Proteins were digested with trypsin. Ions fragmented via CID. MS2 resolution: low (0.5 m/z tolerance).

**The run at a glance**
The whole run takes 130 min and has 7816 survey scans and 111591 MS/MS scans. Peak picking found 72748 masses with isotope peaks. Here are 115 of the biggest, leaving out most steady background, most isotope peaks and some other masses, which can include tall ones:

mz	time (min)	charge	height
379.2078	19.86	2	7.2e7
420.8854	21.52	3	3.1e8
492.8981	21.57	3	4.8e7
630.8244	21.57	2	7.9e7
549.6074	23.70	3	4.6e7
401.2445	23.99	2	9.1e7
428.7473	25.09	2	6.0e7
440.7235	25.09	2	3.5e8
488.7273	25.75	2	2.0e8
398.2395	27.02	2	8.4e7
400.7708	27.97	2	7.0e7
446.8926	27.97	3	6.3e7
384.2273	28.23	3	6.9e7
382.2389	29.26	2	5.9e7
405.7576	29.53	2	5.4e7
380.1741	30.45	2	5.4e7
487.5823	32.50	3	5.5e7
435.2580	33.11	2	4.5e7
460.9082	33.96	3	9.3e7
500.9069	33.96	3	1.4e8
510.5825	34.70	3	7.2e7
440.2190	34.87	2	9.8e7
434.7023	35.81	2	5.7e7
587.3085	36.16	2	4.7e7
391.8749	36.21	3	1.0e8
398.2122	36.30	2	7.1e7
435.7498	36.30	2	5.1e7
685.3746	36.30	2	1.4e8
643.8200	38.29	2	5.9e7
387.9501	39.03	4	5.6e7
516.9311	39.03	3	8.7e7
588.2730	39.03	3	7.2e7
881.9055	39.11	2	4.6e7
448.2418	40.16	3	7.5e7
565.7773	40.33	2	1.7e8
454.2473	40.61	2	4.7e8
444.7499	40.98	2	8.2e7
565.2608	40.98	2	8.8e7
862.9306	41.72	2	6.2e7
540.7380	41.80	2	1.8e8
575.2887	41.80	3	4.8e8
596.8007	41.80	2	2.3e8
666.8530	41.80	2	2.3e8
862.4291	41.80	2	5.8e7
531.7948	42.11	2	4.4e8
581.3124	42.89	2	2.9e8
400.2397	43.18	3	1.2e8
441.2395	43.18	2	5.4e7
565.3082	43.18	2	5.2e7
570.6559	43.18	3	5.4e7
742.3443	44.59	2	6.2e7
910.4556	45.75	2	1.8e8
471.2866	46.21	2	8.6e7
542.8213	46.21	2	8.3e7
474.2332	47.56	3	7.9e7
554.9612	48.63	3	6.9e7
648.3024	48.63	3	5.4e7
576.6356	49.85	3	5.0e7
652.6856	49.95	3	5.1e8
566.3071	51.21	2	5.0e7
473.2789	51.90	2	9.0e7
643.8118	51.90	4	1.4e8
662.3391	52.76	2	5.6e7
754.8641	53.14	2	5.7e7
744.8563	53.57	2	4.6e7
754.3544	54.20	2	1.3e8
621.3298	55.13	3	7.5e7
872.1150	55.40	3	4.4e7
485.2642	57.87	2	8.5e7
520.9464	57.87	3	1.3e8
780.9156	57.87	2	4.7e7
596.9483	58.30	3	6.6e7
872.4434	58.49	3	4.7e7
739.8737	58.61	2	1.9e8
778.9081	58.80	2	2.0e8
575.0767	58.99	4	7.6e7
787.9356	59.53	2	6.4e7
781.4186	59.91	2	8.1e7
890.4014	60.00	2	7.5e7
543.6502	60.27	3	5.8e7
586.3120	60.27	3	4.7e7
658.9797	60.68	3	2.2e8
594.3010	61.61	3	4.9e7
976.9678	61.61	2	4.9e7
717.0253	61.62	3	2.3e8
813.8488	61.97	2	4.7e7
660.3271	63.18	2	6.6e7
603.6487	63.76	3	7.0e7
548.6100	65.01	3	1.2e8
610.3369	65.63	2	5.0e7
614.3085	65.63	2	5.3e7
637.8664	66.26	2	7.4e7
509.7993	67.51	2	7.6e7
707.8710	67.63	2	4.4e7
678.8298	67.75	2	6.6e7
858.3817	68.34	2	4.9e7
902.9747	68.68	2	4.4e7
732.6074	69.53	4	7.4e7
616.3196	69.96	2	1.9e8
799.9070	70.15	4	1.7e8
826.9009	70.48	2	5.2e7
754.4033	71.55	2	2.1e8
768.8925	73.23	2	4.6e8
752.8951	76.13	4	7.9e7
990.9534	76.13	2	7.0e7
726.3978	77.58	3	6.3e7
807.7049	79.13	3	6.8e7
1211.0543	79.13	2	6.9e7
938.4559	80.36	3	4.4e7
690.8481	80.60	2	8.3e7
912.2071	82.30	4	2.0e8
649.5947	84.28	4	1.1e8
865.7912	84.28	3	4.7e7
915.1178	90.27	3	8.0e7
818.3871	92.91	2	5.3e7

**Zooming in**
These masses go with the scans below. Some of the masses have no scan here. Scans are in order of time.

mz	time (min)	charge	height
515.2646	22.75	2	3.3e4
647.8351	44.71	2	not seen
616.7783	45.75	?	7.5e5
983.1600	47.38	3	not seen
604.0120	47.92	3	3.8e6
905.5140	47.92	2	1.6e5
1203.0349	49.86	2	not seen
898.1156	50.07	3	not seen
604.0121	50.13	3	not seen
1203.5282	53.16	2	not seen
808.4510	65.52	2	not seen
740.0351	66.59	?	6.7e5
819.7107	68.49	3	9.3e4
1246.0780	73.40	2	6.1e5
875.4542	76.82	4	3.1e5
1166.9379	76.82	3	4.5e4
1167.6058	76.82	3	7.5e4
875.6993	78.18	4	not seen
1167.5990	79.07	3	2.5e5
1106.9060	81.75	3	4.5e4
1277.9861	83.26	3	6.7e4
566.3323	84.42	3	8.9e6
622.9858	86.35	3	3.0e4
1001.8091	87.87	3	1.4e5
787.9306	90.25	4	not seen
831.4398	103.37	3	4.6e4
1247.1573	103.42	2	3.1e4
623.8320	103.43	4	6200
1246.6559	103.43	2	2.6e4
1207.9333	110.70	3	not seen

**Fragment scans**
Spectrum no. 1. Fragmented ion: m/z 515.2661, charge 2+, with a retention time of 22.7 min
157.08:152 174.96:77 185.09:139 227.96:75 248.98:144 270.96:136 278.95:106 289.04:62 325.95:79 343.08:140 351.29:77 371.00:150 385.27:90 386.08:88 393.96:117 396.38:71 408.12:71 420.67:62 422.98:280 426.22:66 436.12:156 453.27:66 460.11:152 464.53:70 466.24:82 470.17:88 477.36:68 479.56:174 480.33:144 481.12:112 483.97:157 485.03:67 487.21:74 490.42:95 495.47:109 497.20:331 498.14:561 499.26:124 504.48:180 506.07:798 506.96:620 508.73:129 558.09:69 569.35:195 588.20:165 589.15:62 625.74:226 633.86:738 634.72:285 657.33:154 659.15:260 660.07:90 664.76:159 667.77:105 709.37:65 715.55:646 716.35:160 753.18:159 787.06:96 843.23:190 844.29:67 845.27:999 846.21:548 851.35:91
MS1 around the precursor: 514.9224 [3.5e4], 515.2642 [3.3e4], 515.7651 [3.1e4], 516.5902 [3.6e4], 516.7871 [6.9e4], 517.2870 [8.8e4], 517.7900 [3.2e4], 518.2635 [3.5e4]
Assignment: AIN[+0.9840]AAGASEPK
Confidence: 0.95
Runners-up: none found
Interpreted peaks: 460.11 [y4], 588.20 [y6], 659.15 [y7], 845.27 [y9], 185.09 [b2], 371.00 [b4], 657.33 [b8], 157.08 [a2], 343.08 [a4], 506.07 [p-H2O++], 589.15 [y6 isotope], 660.07 [y7 isotope], 846.21 [y9 isotope]

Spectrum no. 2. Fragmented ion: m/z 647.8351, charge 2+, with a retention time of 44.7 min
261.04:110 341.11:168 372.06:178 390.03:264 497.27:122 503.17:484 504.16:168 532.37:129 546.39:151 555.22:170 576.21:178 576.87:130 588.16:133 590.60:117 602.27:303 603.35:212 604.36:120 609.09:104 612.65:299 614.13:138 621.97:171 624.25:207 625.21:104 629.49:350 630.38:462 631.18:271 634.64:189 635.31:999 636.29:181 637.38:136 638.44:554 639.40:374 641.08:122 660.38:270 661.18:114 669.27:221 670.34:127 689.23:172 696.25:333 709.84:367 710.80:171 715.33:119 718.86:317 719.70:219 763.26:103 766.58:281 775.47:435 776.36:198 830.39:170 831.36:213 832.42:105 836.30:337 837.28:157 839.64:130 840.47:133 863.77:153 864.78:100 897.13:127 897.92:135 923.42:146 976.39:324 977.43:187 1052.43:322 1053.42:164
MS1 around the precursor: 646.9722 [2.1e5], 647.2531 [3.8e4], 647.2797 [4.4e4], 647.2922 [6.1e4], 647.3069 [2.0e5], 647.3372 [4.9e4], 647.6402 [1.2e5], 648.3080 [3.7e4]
Assignment: QLVDHRGGGGGGGK
Confidence: 0.90
Runners-up: none found
Interpreted peaks: 261.04 [y3], 546.39 [y8], 341.11 [b3], 576.21 [b5-NH3], 638.44 [p-H2O++]

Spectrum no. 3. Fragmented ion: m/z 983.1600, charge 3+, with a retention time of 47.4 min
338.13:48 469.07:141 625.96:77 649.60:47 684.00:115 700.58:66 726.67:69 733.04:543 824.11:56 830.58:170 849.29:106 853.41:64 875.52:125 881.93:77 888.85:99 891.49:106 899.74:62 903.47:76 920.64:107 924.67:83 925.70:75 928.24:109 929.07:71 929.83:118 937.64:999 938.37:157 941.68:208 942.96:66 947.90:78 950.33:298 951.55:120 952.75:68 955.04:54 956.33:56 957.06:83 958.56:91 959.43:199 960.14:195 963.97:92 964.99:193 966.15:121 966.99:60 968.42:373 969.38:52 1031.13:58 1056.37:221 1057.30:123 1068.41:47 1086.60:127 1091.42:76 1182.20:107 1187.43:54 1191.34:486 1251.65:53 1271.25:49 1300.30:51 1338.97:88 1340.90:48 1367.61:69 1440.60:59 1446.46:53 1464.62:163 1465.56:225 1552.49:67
Assignment: RKDS[+79.9663]PPLVTPPQSPPSSQPPAMTQAPR
Confidence: 0.70
Runners-up: RKDSPPLVT[+79.9663]PPQSPPSSQPPAMTQAPR 0.05
Interpreted peaks, taking the likeliest candidate: 968.42 [y9], 1367.61 [y13], 1464.62 [y14], 733.04 [y14++], 888.85 [y17++], 937.64 [y18++], 1191.34 [y23++], 1338.97 [b25++], 853.41 [y8-H2O], 1182.20 [y23-H2O++], 469.07 [b4-H3PO4], 875.52 [b8-H3PO4], 1251.65 [b11-NH3], 830.58 [b15-H2O++], 941.68 [b18-H3PO4++], 969.38 [y9 isotope]

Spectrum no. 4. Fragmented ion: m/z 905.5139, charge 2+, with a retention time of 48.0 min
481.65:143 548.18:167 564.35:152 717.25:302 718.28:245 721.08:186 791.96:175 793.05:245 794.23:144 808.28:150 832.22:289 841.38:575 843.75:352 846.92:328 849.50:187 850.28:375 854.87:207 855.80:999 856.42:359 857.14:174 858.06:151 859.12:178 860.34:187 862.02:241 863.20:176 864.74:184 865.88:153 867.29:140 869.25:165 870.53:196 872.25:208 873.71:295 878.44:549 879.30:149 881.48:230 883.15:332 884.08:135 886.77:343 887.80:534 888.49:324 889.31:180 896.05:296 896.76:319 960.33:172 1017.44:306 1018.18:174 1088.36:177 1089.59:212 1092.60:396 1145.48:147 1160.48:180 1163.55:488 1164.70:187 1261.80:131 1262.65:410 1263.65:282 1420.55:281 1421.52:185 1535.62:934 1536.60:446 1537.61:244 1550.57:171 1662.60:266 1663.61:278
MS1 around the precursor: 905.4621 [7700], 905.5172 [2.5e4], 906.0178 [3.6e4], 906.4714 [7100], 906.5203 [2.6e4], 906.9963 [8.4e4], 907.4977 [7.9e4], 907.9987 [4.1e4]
Assignment: RVIQYFATIAVTGDKK
Confidence: 0.99
Runners-up: none found
Interpreted peaks: 548.18 [y5], 878.44 [b7], 1092.60 [b9], 1163.55 [b10], 1262.65 [b11], 1420.55 [b13], 1535.62 [b14], 860.34 [b7-H2O], 1145.48 [b10-H2O], 896.76 [p-H2O++], 879.30 [b7 isotope], 1164.70 [b10 isotope], 1263.65 [b11 isotope], 1421.52 [b13 isotope], 1536.60 [b14 isotope]

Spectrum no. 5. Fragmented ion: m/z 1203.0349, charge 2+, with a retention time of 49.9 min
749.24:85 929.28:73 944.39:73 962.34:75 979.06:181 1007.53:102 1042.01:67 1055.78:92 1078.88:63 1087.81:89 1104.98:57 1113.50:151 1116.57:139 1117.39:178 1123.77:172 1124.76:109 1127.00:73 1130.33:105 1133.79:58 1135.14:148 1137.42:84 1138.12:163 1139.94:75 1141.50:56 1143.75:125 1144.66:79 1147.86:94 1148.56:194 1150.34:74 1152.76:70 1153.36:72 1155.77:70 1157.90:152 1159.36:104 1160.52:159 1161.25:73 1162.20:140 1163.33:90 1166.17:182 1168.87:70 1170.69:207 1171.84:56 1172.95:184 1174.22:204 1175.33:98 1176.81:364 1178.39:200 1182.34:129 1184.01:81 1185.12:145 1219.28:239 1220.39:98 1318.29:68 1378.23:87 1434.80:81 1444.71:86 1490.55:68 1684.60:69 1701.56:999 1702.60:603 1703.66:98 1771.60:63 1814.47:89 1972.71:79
Assignment: SEEASSLPNGDVAGEAEGAAEGTEK
Confidence: 0.90
Runners-up: none found
Interpreted peaks: 962.34 [y10], 1148.56 [y12], 1219.28 [y13], 1318.29 [y14], 1490.55 [y16], 1701.56 [y18], 1159.36 [y24++], 1771.60 [b19], 1130.33 [y12-H2O], 1684.60 [y18-NH3], 1150.34 [y24-H2O++], 1220.39 [y13 isotope], 1702.60 [y18 isotope]

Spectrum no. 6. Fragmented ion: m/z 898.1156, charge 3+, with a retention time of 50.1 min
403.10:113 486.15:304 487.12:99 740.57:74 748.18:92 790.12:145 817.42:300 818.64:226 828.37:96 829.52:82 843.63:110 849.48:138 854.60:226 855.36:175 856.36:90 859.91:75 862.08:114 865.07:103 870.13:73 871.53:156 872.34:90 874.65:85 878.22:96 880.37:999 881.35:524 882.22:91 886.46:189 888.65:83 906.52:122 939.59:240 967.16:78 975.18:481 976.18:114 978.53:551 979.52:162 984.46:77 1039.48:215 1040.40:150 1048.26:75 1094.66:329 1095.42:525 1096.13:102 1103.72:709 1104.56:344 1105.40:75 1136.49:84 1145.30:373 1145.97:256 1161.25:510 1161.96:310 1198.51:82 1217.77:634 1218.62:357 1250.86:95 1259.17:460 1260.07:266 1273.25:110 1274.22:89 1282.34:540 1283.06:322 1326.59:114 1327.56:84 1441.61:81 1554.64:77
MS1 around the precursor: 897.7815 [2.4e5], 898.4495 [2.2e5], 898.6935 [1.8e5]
Assignment: KEIDQEAAVEVSQLRDPQHDLDR at M+1
Confidence: 0.90
Runners-up: none found
Interpreted peaks: 403.10 [y3], 880.37 [y7], 740.57 [y12++], 790.12 [y13++], 854.60 [y14++], 939.59 [y16++], 975.18 [y17++], 1039.48 [y18++], 1103.72 [y19++], 1161.25 [y20++], 1217.77 [y21++], 1282.34 [y22++], 486.15 [b4], 984.46 [b9], 906.52 [b16++], 1145.30 [b20++], 1259.17 [b22++], 1273.25 [y22-H2O++], 487.12 [b4 isotope], 881.35 [y7 isotope]

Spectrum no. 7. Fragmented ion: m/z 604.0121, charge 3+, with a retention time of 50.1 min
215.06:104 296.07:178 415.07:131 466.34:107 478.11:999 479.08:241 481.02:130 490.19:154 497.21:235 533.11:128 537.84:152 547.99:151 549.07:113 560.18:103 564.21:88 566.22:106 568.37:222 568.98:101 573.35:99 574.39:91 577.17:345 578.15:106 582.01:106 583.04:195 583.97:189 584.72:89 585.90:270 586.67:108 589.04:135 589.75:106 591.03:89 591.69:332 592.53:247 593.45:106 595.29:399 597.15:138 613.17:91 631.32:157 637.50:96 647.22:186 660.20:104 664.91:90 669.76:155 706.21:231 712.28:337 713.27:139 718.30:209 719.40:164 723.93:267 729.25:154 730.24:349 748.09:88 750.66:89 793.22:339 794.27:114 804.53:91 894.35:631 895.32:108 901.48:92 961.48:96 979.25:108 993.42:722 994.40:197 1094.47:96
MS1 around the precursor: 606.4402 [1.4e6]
Assignment: RVIQYFATIAVTGDKK
Confidence: 0.90
Runners-up: none found
Interpreted peaks: 647.22 [y6], 718.30 [y7], 497.21 [b4], 660.20 [b5], 490.19 [b8++]

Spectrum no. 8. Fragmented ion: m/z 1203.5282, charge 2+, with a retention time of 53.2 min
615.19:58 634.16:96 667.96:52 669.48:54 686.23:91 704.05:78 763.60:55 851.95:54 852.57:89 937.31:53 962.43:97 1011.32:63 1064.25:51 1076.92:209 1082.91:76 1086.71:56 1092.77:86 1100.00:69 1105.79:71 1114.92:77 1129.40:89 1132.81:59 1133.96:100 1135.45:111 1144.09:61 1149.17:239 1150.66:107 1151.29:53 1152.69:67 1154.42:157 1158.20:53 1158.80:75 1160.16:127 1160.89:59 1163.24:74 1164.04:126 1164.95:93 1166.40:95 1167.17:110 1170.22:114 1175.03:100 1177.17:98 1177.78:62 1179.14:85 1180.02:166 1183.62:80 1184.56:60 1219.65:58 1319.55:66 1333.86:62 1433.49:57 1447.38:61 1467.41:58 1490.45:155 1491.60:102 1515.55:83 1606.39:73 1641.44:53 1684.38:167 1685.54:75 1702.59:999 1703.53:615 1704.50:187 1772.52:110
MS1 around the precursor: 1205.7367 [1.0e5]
Assignment: SEEASSLPN[+0.9840]GDVAGEAEGAAEGTEK
Confidence: 0.50
Runners-up: none found
Interpreted peaks: 634.16 [y6], 962.43 [y10], 1433.49 [y15], 1490.45 [y16], 1702.59 [y18], 851.95 [y18++], 1160.16 [y24++], 704.05 [b7], 1515.55 [b16], 1772.52 [b19], 686.23 [b7-H2O], 1170.22 [b12-NH3], 1491.60 [y16 isotope], 1703.53 [y18 isotope]

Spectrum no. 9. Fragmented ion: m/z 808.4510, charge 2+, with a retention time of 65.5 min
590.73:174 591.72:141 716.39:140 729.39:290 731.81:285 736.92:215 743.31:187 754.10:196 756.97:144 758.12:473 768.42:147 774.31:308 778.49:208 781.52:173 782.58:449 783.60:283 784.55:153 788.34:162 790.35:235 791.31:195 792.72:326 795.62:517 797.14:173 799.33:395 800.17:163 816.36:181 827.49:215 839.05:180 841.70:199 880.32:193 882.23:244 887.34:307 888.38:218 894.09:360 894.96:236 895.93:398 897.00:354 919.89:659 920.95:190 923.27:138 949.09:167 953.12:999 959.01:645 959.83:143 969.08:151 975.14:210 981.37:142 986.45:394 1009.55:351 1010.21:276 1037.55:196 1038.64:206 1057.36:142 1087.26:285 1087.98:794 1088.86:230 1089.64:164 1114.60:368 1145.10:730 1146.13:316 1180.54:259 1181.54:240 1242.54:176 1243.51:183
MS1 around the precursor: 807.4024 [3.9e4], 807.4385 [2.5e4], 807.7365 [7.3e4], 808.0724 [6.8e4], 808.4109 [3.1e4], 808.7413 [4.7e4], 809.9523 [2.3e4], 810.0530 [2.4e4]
Assignment: AEN[+0.9840]SVGAVASSAVLVIK
Confidence: 0.15
Runners-up: AENSVGAVASSAVLVIK at M+1 0.10
Interpreted peaks, taking the likeliest candidate: 816.36 [y8], 986.45 [y10], 1114.60 [y12], 729.39 [y7 or b8], 887.34 [y9 or b10], 799.33 [p-H2O++]

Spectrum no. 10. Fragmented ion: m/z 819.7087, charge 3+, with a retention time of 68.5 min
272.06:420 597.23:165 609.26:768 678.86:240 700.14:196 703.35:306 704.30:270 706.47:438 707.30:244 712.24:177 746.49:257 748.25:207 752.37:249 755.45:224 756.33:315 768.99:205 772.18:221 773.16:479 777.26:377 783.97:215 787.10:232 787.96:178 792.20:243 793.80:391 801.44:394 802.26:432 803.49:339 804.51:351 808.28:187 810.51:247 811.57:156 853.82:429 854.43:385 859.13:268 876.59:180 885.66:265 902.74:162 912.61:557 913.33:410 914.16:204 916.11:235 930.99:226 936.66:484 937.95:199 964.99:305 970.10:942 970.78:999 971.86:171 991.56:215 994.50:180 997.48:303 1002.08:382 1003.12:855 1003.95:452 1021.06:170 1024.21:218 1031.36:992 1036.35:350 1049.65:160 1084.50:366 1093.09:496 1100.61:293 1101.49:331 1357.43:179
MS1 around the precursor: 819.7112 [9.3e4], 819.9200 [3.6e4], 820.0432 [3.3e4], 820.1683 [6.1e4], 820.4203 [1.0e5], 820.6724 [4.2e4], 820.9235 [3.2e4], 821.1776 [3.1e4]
Assignment: AALAQAADC[+57.0215]EVEQWNSDDPIPR at M+1
Confidence: 0.45
Runners-up: none found
Interpreted peaks: 272.06 [y2], 913.33 [y8], 678.86 [y11++], 1100.61 [b11], 1357.43 [b13], 1036.35 [b19++], 1093.09 [b20++], 783.97 [y13-H2O++], 854.43 [b9-H2O], 597.23 [y5 or b7], 712.24 [y6 or b8], 914.16 [y8 isotope]

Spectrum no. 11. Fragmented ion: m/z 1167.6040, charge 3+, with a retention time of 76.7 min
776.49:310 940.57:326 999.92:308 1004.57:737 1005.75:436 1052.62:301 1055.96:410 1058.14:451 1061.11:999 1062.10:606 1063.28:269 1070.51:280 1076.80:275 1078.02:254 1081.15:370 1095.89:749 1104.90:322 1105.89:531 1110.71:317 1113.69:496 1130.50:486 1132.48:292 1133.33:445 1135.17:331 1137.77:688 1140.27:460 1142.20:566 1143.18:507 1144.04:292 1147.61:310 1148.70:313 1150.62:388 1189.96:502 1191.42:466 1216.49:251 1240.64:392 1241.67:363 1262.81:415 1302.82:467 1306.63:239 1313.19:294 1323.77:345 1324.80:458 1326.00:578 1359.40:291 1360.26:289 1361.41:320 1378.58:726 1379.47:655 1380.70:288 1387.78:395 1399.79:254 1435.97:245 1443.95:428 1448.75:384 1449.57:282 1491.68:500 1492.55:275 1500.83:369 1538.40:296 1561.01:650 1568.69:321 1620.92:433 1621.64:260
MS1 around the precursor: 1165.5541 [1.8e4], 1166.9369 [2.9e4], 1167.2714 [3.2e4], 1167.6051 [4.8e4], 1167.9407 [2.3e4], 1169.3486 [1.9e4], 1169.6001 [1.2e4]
Assignment: SFQHLLQ[+0.9840]TLNRPDSELQLSTGNGLFVNNDLK at M+1
Confidence: 0.55
Runners-up: SFQHLLQTLNRPDSELQ[+0.9840]LSTGNGLFVNNDLK at M+1 0.25
Interpreted peaks, taking the likeliest candidate: 1133.33 [y10], 1378.58 [y13], 1491.68 [y14], 1081.15 [y20++], 1216.49 [y22++], 1387.78 [y25++], 1500.83 [y27++], 776.49 [b13++], 1104.90 [b19++], 1326.00 [b24++], 1399.79 [b25++], 1620.92 [b29++], 1621.64 [b14-NH3], 1379.47 [y13 isotope], 1492.55 [y14 isotope]

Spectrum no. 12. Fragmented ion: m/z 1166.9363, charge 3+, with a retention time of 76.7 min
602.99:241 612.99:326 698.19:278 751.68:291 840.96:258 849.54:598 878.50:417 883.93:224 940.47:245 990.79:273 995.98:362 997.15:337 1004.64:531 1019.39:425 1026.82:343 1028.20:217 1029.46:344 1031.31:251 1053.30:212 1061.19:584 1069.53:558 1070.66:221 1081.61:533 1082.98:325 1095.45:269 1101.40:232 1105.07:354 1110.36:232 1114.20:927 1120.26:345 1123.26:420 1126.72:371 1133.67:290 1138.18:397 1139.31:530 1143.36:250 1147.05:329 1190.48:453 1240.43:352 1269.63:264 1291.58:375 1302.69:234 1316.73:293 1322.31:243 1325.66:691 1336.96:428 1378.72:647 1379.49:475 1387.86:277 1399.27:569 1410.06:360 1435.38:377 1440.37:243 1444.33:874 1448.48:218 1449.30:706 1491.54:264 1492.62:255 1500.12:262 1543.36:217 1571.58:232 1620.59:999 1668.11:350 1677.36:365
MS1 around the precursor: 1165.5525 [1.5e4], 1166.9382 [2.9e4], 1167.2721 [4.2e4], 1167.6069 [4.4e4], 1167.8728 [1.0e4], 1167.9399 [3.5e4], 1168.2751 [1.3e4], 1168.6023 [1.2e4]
Assignment: SFQHLLQTLNRPDSELQLSTGNGLFVNNDLK
Confidence: 0.99
Runners-up: none found
Interpreted peaks: 602.99 [y5], 849.54 [y7], 1019.39 [y9], 1133.67 [y10], 1190.48 [y11], 1291.58 [y12], 1378.72 [y13], 1491.54 [y14], 1500.12 [y27++], 1138.18 [y30+++], 883.93 [b15++], 940.47 [b16++], 1004.64 [b17++], 1061.19 [b18++], 1105.07 [b19++], 1240.43 [b22++], 1269.63 [b23++], 1325.66 [b24++], 1399.27 [b25++], 1448.48 [b26++], 1620.59 [b29++], 1095.45 [b19-H2O++], 1316.73 [b24-H2O++], 1492.62 [y14 isotope]

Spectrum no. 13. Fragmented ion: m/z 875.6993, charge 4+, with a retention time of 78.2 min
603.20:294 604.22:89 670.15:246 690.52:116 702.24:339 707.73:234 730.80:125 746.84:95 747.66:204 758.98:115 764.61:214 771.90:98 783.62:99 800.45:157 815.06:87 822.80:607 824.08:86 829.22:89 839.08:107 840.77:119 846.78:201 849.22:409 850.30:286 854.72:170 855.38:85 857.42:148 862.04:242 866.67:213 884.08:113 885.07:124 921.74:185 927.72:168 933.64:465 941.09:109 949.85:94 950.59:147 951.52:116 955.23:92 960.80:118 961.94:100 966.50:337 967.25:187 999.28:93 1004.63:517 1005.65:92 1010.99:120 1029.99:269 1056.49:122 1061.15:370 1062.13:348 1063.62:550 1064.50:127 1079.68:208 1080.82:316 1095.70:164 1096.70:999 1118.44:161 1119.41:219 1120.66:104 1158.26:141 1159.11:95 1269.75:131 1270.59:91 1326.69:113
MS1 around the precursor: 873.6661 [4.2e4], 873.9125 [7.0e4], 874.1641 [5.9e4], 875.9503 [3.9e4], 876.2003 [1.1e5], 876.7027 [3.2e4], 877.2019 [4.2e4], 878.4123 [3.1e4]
Relative to scan 12, the neutral mass is about 0.98 Da heavier. The peaks in common include scan 12's b15++, b18++, b23++, y5 and y7.
Assignment: SFQHLLQTLNRPDSELQLSTGN[+0.9840]GLFVNNDLK
Confidence: 0.70
Runners-up: SFQHLLQTLN[+0.9840]RPDSELQLSTGNGLFVNNDLK 0.05
Interpreted peaks, taking the likeliest candidate: 603.20 [y5], 702.24 [y6], 849.22 [y7], 884.08 [b15++], 1061.15 [b18++], 1269.75 [b23++], 933.64 [b25+++], 966.50 [b26+++ or y18-H2O++], 1004.63 [b17++ or b27+++], 604.22 [y5 isotope], 850.30 [y7 isotope]

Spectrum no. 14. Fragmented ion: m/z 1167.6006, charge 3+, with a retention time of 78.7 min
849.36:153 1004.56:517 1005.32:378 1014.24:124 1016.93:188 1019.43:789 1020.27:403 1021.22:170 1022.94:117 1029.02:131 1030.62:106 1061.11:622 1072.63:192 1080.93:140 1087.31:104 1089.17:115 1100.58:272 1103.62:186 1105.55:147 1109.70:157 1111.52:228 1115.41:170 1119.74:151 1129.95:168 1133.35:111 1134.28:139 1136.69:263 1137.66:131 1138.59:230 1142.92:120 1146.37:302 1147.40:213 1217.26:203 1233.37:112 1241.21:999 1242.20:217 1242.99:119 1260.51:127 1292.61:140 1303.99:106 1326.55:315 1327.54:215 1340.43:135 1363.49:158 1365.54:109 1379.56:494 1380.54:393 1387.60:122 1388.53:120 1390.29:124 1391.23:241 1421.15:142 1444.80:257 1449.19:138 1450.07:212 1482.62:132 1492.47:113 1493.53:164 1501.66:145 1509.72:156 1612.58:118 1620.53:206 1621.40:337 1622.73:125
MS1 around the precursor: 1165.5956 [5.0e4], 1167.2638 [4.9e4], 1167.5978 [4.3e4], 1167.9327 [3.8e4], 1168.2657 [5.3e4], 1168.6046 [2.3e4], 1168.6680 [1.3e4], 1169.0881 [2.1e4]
Assignment: SFQHLLQTLN[+0.9840]RPDSELQLSTGN[+0.9840]GLFVNNDLK
Confidence: 0.40
Runners-up: SFQHLLQ[+0.9840]TLNRPDSELQLSTGN[+0.9840]GLFVNNDLK 0.20; SFQHLLQTLNRPDSELQ[+0.9840]LSTGN[+0.9840]GLFVNNDLK 0.05
Interpreted peaks, taking the likeliest candidate: 849.36 [y7], 1019.43 [y9], 1292.61 [y12], 1379.56 [y13], 1217.26 [y22++], 1444.80 [y26++], 1326.55 [b24++], 1621.40 [b29++], 1020.27 [y9 isotope], 1380.54 [y13 isotope]

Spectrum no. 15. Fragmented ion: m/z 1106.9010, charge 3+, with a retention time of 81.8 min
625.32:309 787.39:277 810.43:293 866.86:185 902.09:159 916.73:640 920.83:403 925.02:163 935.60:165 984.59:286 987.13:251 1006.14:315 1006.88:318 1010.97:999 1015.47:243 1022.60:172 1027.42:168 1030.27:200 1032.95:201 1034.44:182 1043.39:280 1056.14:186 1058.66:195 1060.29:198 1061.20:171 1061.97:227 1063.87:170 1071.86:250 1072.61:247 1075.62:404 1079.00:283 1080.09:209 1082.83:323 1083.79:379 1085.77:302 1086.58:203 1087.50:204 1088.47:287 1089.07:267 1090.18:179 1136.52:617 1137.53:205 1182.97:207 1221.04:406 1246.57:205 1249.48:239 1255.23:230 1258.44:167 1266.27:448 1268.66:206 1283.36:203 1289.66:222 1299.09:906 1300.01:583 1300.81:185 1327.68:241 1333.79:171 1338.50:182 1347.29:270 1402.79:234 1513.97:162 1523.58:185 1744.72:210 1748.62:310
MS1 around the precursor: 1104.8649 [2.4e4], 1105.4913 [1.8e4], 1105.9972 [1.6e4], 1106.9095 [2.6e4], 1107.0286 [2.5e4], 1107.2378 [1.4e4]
Assignment: QIPLQSPDLEFGSGFQ[+0.9840]PQVLPTQPSPVAPSR
Confidence: 0.20
Runners-up: QIPLQ[+0.9840]SPDLEFGSGFQPQVLPTQPSPVAPSR 0.15; QIPLQSPDLEFGSGFQPQVLPTQPSPVAPSR at M+1 0.10; QIPLQSPDLEFGSGFQPQ[+0.9840]VLPTQPSPVAPSR 0.10
Interpreted peaks, taking the likeliest candidate: 810.43 [y8], 1136.52 [y11], 1249.48 [y12], 625.32 [y12++], 787.39 [y15++], 1221.04 [y23++], 1268.66 [b11], 1255.23 [b23++], 1347.29 [b25++], 1022.60 [y10-NH3], 1137.53 [y11 isotope]

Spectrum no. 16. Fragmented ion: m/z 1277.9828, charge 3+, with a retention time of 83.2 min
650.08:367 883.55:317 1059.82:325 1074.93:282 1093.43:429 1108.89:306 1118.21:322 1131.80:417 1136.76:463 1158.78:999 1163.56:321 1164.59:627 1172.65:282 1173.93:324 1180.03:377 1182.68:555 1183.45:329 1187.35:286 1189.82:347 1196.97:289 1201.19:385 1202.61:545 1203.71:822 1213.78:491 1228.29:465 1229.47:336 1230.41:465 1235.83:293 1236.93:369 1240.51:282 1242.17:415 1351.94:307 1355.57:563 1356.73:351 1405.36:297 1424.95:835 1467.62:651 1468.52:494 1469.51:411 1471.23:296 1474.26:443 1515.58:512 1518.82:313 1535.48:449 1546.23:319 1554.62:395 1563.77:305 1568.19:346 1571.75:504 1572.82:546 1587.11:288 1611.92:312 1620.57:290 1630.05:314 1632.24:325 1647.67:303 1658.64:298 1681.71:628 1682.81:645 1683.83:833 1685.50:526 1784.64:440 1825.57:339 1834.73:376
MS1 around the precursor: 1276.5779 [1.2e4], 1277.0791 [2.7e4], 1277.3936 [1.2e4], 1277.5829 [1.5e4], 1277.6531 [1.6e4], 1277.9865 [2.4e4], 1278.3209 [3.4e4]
Assignment: IDEPLEGSEDRIITITGTQ[+0.9840]DQIQNAQYLLQNSVK at M+1
Confidence: 0.20
Runners-up: IDEPLEGSEDRIITITGTQDQIQNAQYLLQ[+0.9840]NSVK at M+1 0.20
Interpreted peaks, taking the likeliest candidate: 1163.56 [y10], 1518.82 [y13], 1182.68 [y21++], 1568.19 [y28++], 1632.24 [y29++], 1158.78 [y31+++], 1467.62 [b13], 1681.71 [b15], 1093.43 [b20++], 1213.78 [b22++], 1515.58 [b27++], 1468.52 [b13 isotope], 1682.81 [b15 isotope]

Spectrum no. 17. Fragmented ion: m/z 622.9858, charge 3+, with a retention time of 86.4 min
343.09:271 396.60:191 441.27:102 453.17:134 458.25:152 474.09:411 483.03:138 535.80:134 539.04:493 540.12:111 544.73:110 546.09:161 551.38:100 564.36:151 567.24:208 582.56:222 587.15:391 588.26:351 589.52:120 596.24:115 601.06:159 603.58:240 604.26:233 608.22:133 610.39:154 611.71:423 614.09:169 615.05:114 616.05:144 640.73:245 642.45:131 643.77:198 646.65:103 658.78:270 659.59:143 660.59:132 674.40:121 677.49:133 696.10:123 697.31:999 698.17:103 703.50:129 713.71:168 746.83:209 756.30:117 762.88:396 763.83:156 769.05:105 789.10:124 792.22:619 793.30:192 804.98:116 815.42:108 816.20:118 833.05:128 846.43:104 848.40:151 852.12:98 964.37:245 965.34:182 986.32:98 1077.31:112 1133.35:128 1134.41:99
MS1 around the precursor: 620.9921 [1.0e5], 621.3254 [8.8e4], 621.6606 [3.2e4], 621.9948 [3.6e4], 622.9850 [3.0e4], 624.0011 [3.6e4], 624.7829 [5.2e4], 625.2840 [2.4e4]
Assignment: VN[+0.9840]GSEQTVVAFFIMPAR
Confidence: 0.60
Runners-up: VNGSEQ[+0.9840]TVVAFFIMPAR 0.05
Interpreted peaks, taking the likeliest candidate: 343.09 [y3], 474.09 [y4], 587.15 [y5], 616.05 [b6], 816.20 [b8], 458.25 [b9++], 986.32 [b10], 1133.35 [b11], 640.73 [b12++], 697.31 [b13++], 762.88 [b14++], 1134.41 [b11 isotope]

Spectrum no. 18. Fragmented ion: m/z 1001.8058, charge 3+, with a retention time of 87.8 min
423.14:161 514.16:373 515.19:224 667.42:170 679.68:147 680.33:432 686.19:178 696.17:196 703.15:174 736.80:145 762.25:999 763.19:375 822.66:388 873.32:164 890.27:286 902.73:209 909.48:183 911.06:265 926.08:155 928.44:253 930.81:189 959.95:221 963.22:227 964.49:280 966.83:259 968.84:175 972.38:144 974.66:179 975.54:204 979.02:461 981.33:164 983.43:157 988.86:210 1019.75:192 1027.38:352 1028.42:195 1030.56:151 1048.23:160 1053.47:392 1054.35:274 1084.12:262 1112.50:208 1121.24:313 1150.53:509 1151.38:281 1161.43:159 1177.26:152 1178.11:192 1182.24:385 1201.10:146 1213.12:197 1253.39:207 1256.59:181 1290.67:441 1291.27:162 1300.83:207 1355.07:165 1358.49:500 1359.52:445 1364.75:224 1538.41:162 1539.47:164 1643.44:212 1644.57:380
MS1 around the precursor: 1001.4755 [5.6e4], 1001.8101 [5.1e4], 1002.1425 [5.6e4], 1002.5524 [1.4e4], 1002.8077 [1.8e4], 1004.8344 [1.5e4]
Assignment: VSVMANTPSGPVEAFDFAEYQPELFEK at M+1
Confidence: 0.85
Runners-up: none found
Interpreted peaks: 423.14 [y3], 762.25 [y6], 890.27 [y7], 1053.47 [y8], 1182.24 [y9], 1253.39 [y10], 981.33 [y16++], 1150.53 [y20++], 1201.10 [y21++], 703.15 [b7], 911.06 [b18++], 975.54 [b19++], 1121.24 [b21++], 1290.67 [b24++], 873.32 [y7-NH3], 686.19 [b7-NH3], 1355.07 [b25-H2O++], 763.19 [y6 isotope], 1054.35 [y8 isotope]

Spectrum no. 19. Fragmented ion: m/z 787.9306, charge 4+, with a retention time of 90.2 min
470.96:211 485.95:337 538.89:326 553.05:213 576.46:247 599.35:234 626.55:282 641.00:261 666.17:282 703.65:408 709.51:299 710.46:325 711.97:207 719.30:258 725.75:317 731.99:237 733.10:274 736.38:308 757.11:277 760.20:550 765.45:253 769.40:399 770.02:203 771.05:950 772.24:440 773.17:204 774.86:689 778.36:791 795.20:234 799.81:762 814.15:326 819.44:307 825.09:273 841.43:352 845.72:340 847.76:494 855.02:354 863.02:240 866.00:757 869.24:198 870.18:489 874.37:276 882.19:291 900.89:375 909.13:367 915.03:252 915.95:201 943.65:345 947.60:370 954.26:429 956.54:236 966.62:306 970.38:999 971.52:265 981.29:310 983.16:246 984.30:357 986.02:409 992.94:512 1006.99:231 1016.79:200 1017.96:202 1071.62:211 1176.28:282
Assignment: LNSLTVVAGEPAELQASIEGAQPISVQWLK
Confidence: 0.60
Runners-up: none found
Interpreted peaks: 760.20 [y6], 970.38 [y8], 814.15 [y15++], 1176.28 [y22++], 984.30 [b10], 1016.79 [b21-H2O++], 971.52 [y8 isotope]

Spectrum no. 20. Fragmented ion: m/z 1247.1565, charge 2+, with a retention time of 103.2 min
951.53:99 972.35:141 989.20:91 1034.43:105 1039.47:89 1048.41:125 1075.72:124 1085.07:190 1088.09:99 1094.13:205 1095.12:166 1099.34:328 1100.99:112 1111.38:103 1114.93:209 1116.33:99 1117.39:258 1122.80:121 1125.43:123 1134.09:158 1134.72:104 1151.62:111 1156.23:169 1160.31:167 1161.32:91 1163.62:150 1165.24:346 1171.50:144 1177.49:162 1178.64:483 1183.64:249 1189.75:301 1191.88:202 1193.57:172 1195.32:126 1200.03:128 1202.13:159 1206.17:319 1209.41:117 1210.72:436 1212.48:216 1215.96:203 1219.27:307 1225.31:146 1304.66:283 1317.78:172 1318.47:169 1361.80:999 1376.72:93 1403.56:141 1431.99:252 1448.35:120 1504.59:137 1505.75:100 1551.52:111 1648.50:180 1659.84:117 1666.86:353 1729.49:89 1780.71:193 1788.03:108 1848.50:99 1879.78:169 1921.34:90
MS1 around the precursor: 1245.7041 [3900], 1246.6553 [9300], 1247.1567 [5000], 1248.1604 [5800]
Assignment: not identified

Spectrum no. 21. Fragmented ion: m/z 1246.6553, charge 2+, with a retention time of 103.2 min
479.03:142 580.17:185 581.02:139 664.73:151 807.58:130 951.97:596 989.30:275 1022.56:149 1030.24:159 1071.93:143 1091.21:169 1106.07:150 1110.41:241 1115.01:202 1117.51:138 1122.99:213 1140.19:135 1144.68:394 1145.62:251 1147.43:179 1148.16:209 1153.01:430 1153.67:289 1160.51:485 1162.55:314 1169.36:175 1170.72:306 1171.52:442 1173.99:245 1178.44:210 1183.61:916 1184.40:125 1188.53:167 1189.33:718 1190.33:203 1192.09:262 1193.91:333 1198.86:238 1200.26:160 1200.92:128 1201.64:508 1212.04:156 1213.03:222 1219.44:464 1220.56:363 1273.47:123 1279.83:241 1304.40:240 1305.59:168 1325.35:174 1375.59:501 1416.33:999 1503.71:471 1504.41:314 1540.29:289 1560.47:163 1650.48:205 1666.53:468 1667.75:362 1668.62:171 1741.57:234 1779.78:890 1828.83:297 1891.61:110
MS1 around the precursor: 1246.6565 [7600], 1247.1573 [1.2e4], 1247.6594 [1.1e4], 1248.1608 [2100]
Assignment: LDQAGEVLYQAC[+57.0215]NAITTAILTVK
Confidence: 0.90
Runners-up: none found
Interpreted peaks: 1144.68 [y11], 1375.59 [y13], 1503.71 [y14], 1666.53 [y15], 1779.78 [y16], 989.30 [b9], 1117.51 [b10], 1188.53 [b11], 1145.62 [y11 isotope]

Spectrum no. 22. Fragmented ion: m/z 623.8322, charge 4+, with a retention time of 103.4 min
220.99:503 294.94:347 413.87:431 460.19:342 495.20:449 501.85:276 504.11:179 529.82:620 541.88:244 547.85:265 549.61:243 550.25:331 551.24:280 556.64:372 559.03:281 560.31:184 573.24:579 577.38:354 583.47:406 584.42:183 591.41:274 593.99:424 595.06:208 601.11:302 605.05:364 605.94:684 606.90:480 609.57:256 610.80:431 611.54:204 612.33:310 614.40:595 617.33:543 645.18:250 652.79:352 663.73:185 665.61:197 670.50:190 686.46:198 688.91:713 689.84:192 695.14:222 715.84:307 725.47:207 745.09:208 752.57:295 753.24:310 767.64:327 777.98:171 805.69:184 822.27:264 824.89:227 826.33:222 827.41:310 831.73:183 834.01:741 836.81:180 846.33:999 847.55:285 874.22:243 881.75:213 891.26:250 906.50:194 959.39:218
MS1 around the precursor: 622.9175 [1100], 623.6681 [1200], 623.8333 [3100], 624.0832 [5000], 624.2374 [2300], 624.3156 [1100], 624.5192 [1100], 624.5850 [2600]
Assignment: LDQAGEVLYQAC[+57.0215]NAITTAILTVK
Confidence: 0.90
Runners-up: none found
Interpreted peaks: 460.19 [y4], 573.24 [y5], 846.33 [y8], 959.39 [y9], 652.79 [y12++], 752.57 [y14++], 834.01 [y15++], 826.33 [b8], 767.64 [b14++], 874.22 [b16++], 695.14 [b7-H2O]

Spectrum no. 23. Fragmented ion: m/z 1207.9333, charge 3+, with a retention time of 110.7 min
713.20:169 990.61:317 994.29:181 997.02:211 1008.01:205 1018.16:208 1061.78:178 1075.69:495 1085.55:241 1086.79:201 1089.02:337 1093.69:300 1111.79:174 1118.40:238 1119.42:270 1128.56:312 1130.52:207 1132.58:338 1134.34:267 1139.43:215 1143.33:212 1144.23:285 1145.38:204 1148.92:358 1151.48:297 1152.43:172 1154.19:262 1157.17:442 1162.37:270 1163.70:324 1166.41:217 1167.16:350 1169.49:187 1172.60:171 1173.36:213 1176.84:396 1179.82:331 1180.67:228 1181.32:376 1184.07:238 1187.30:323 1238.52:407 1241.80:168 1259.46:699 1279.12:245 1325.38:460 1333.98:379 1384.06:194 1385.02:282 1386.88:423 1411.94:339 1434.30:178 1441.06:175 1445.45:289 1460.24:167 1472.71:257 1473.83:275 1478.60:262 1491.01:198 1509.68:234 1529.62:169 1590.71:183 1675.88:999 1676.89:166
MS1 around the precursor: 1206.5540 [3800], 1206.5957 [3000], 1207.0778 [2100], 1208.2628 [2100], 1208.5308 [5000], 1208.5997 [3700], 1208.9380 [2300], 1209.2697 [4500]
Assignment: DLILLVNDTAAVAYDPMENEC[+57.0215]YLTALAEQIPR
Confidence: 0.90
Runners-up: none found
Interpreted peaks: 713.20 [y6], 1111.79 [y10], 1018.16 [y17++], 1075.69 [y18++], 1157.17 [y19++], 1478.60 [y26++], 1238.52 [b12], 1472.71 [b14], 1491.01 [b27++], 1675.88 [b30++], 1085.55 [b20-H2O++], 1473.83 [b14 isotope]

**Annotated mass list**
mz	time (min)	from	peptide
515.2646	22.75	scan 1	AIN[+0.9840]AAGASEPK
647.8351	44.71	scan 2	QLVDHRGGGGGGGK
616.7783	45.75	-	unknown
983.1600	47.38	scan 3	RKDS[+79.9663]PPLVTPPQSPPSSQPPAMTQAPR (uncertain)
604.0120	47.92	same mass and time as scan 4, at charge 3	RVIQYFATIAVTGDKK
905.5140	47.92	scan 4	RVIQYFATIAVTGDKK
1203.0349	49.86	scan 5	SEEASSLPNGDVAGEAEGAAEGTEK
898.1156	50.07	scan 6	KEIDQEAAVEVSQLRDPQHDLDR at M+1
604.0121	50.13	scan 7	RVIQYFATIAVTGDKK
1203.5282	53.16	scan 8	SEEASSLPN[+0.9840]GDVAGEAEGAAEGTEK (only a guess)
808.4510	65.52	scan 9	AEN[+0.9840]SVGAVASSAVLVIK (only a guess)
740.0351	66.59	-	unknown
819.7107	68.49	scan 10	AALAQAADC[+57.0215]EVEQWNSDDPIPR at M+1 (only a guess)
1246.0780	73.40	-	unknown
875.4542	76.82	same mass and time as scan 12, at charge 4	SFQHLLQTLNRPDSELQLSTGNGLFVNNDLK
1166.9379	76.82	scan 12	SFQHLLQTLNRPDSELQLSTGNGLFVNNDLK
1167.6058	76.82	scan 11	SFQHLLQ[+0.9840]TLNRPDSELQLSTGNGLFVNNDLK at M+1 (uncertain)
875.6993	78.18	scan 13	SFQHLLQTLNRPDSELQLSTGN[+0.9840]GLFVNNDLK (uncertain)
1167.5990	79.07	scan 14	SFQHLLQTLN[+0.9840]RPDSELQLSTGN[+0.9840]GLFVNNDLK (only a guess)
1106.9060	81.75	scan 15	QIPLQSPDLEFGSGFQ[+0.9840]PQVLPTQPSPVAPSR (only a guess)
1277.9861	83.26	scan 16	IDEPLEGSEDRIITITGTQ[+0.9840]DQIQNAQYLLQNSVK at M+1 (only a guess)
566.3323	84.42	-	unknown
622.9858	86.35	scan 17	VN[+0.9840]GSEQTVVAFFIMPAR (uncertain)
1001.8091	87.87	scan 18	VSVMANTPSGPVEAFDFAEYQPELFEK at M+1
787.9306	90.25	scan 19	LNSLTVVAGEPAELQASIEGAQPISVQWLK (uncertain)
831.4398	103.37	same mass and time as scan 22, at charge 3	LDQAGEVLYQAC[+57.0215]NAITTAILTVK
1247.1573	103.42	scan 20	unknown
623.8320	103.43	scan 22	LDQAGEVLYQAC[+57.0215]NAITTAILTVK
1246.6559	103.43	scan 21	LDQAGEVLYQAC[+57.0215]NAITTAILTVK
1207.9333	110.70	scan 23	DLILLVNDTAAVAYDPMENEC[+57.0215]YLTALAEQIPR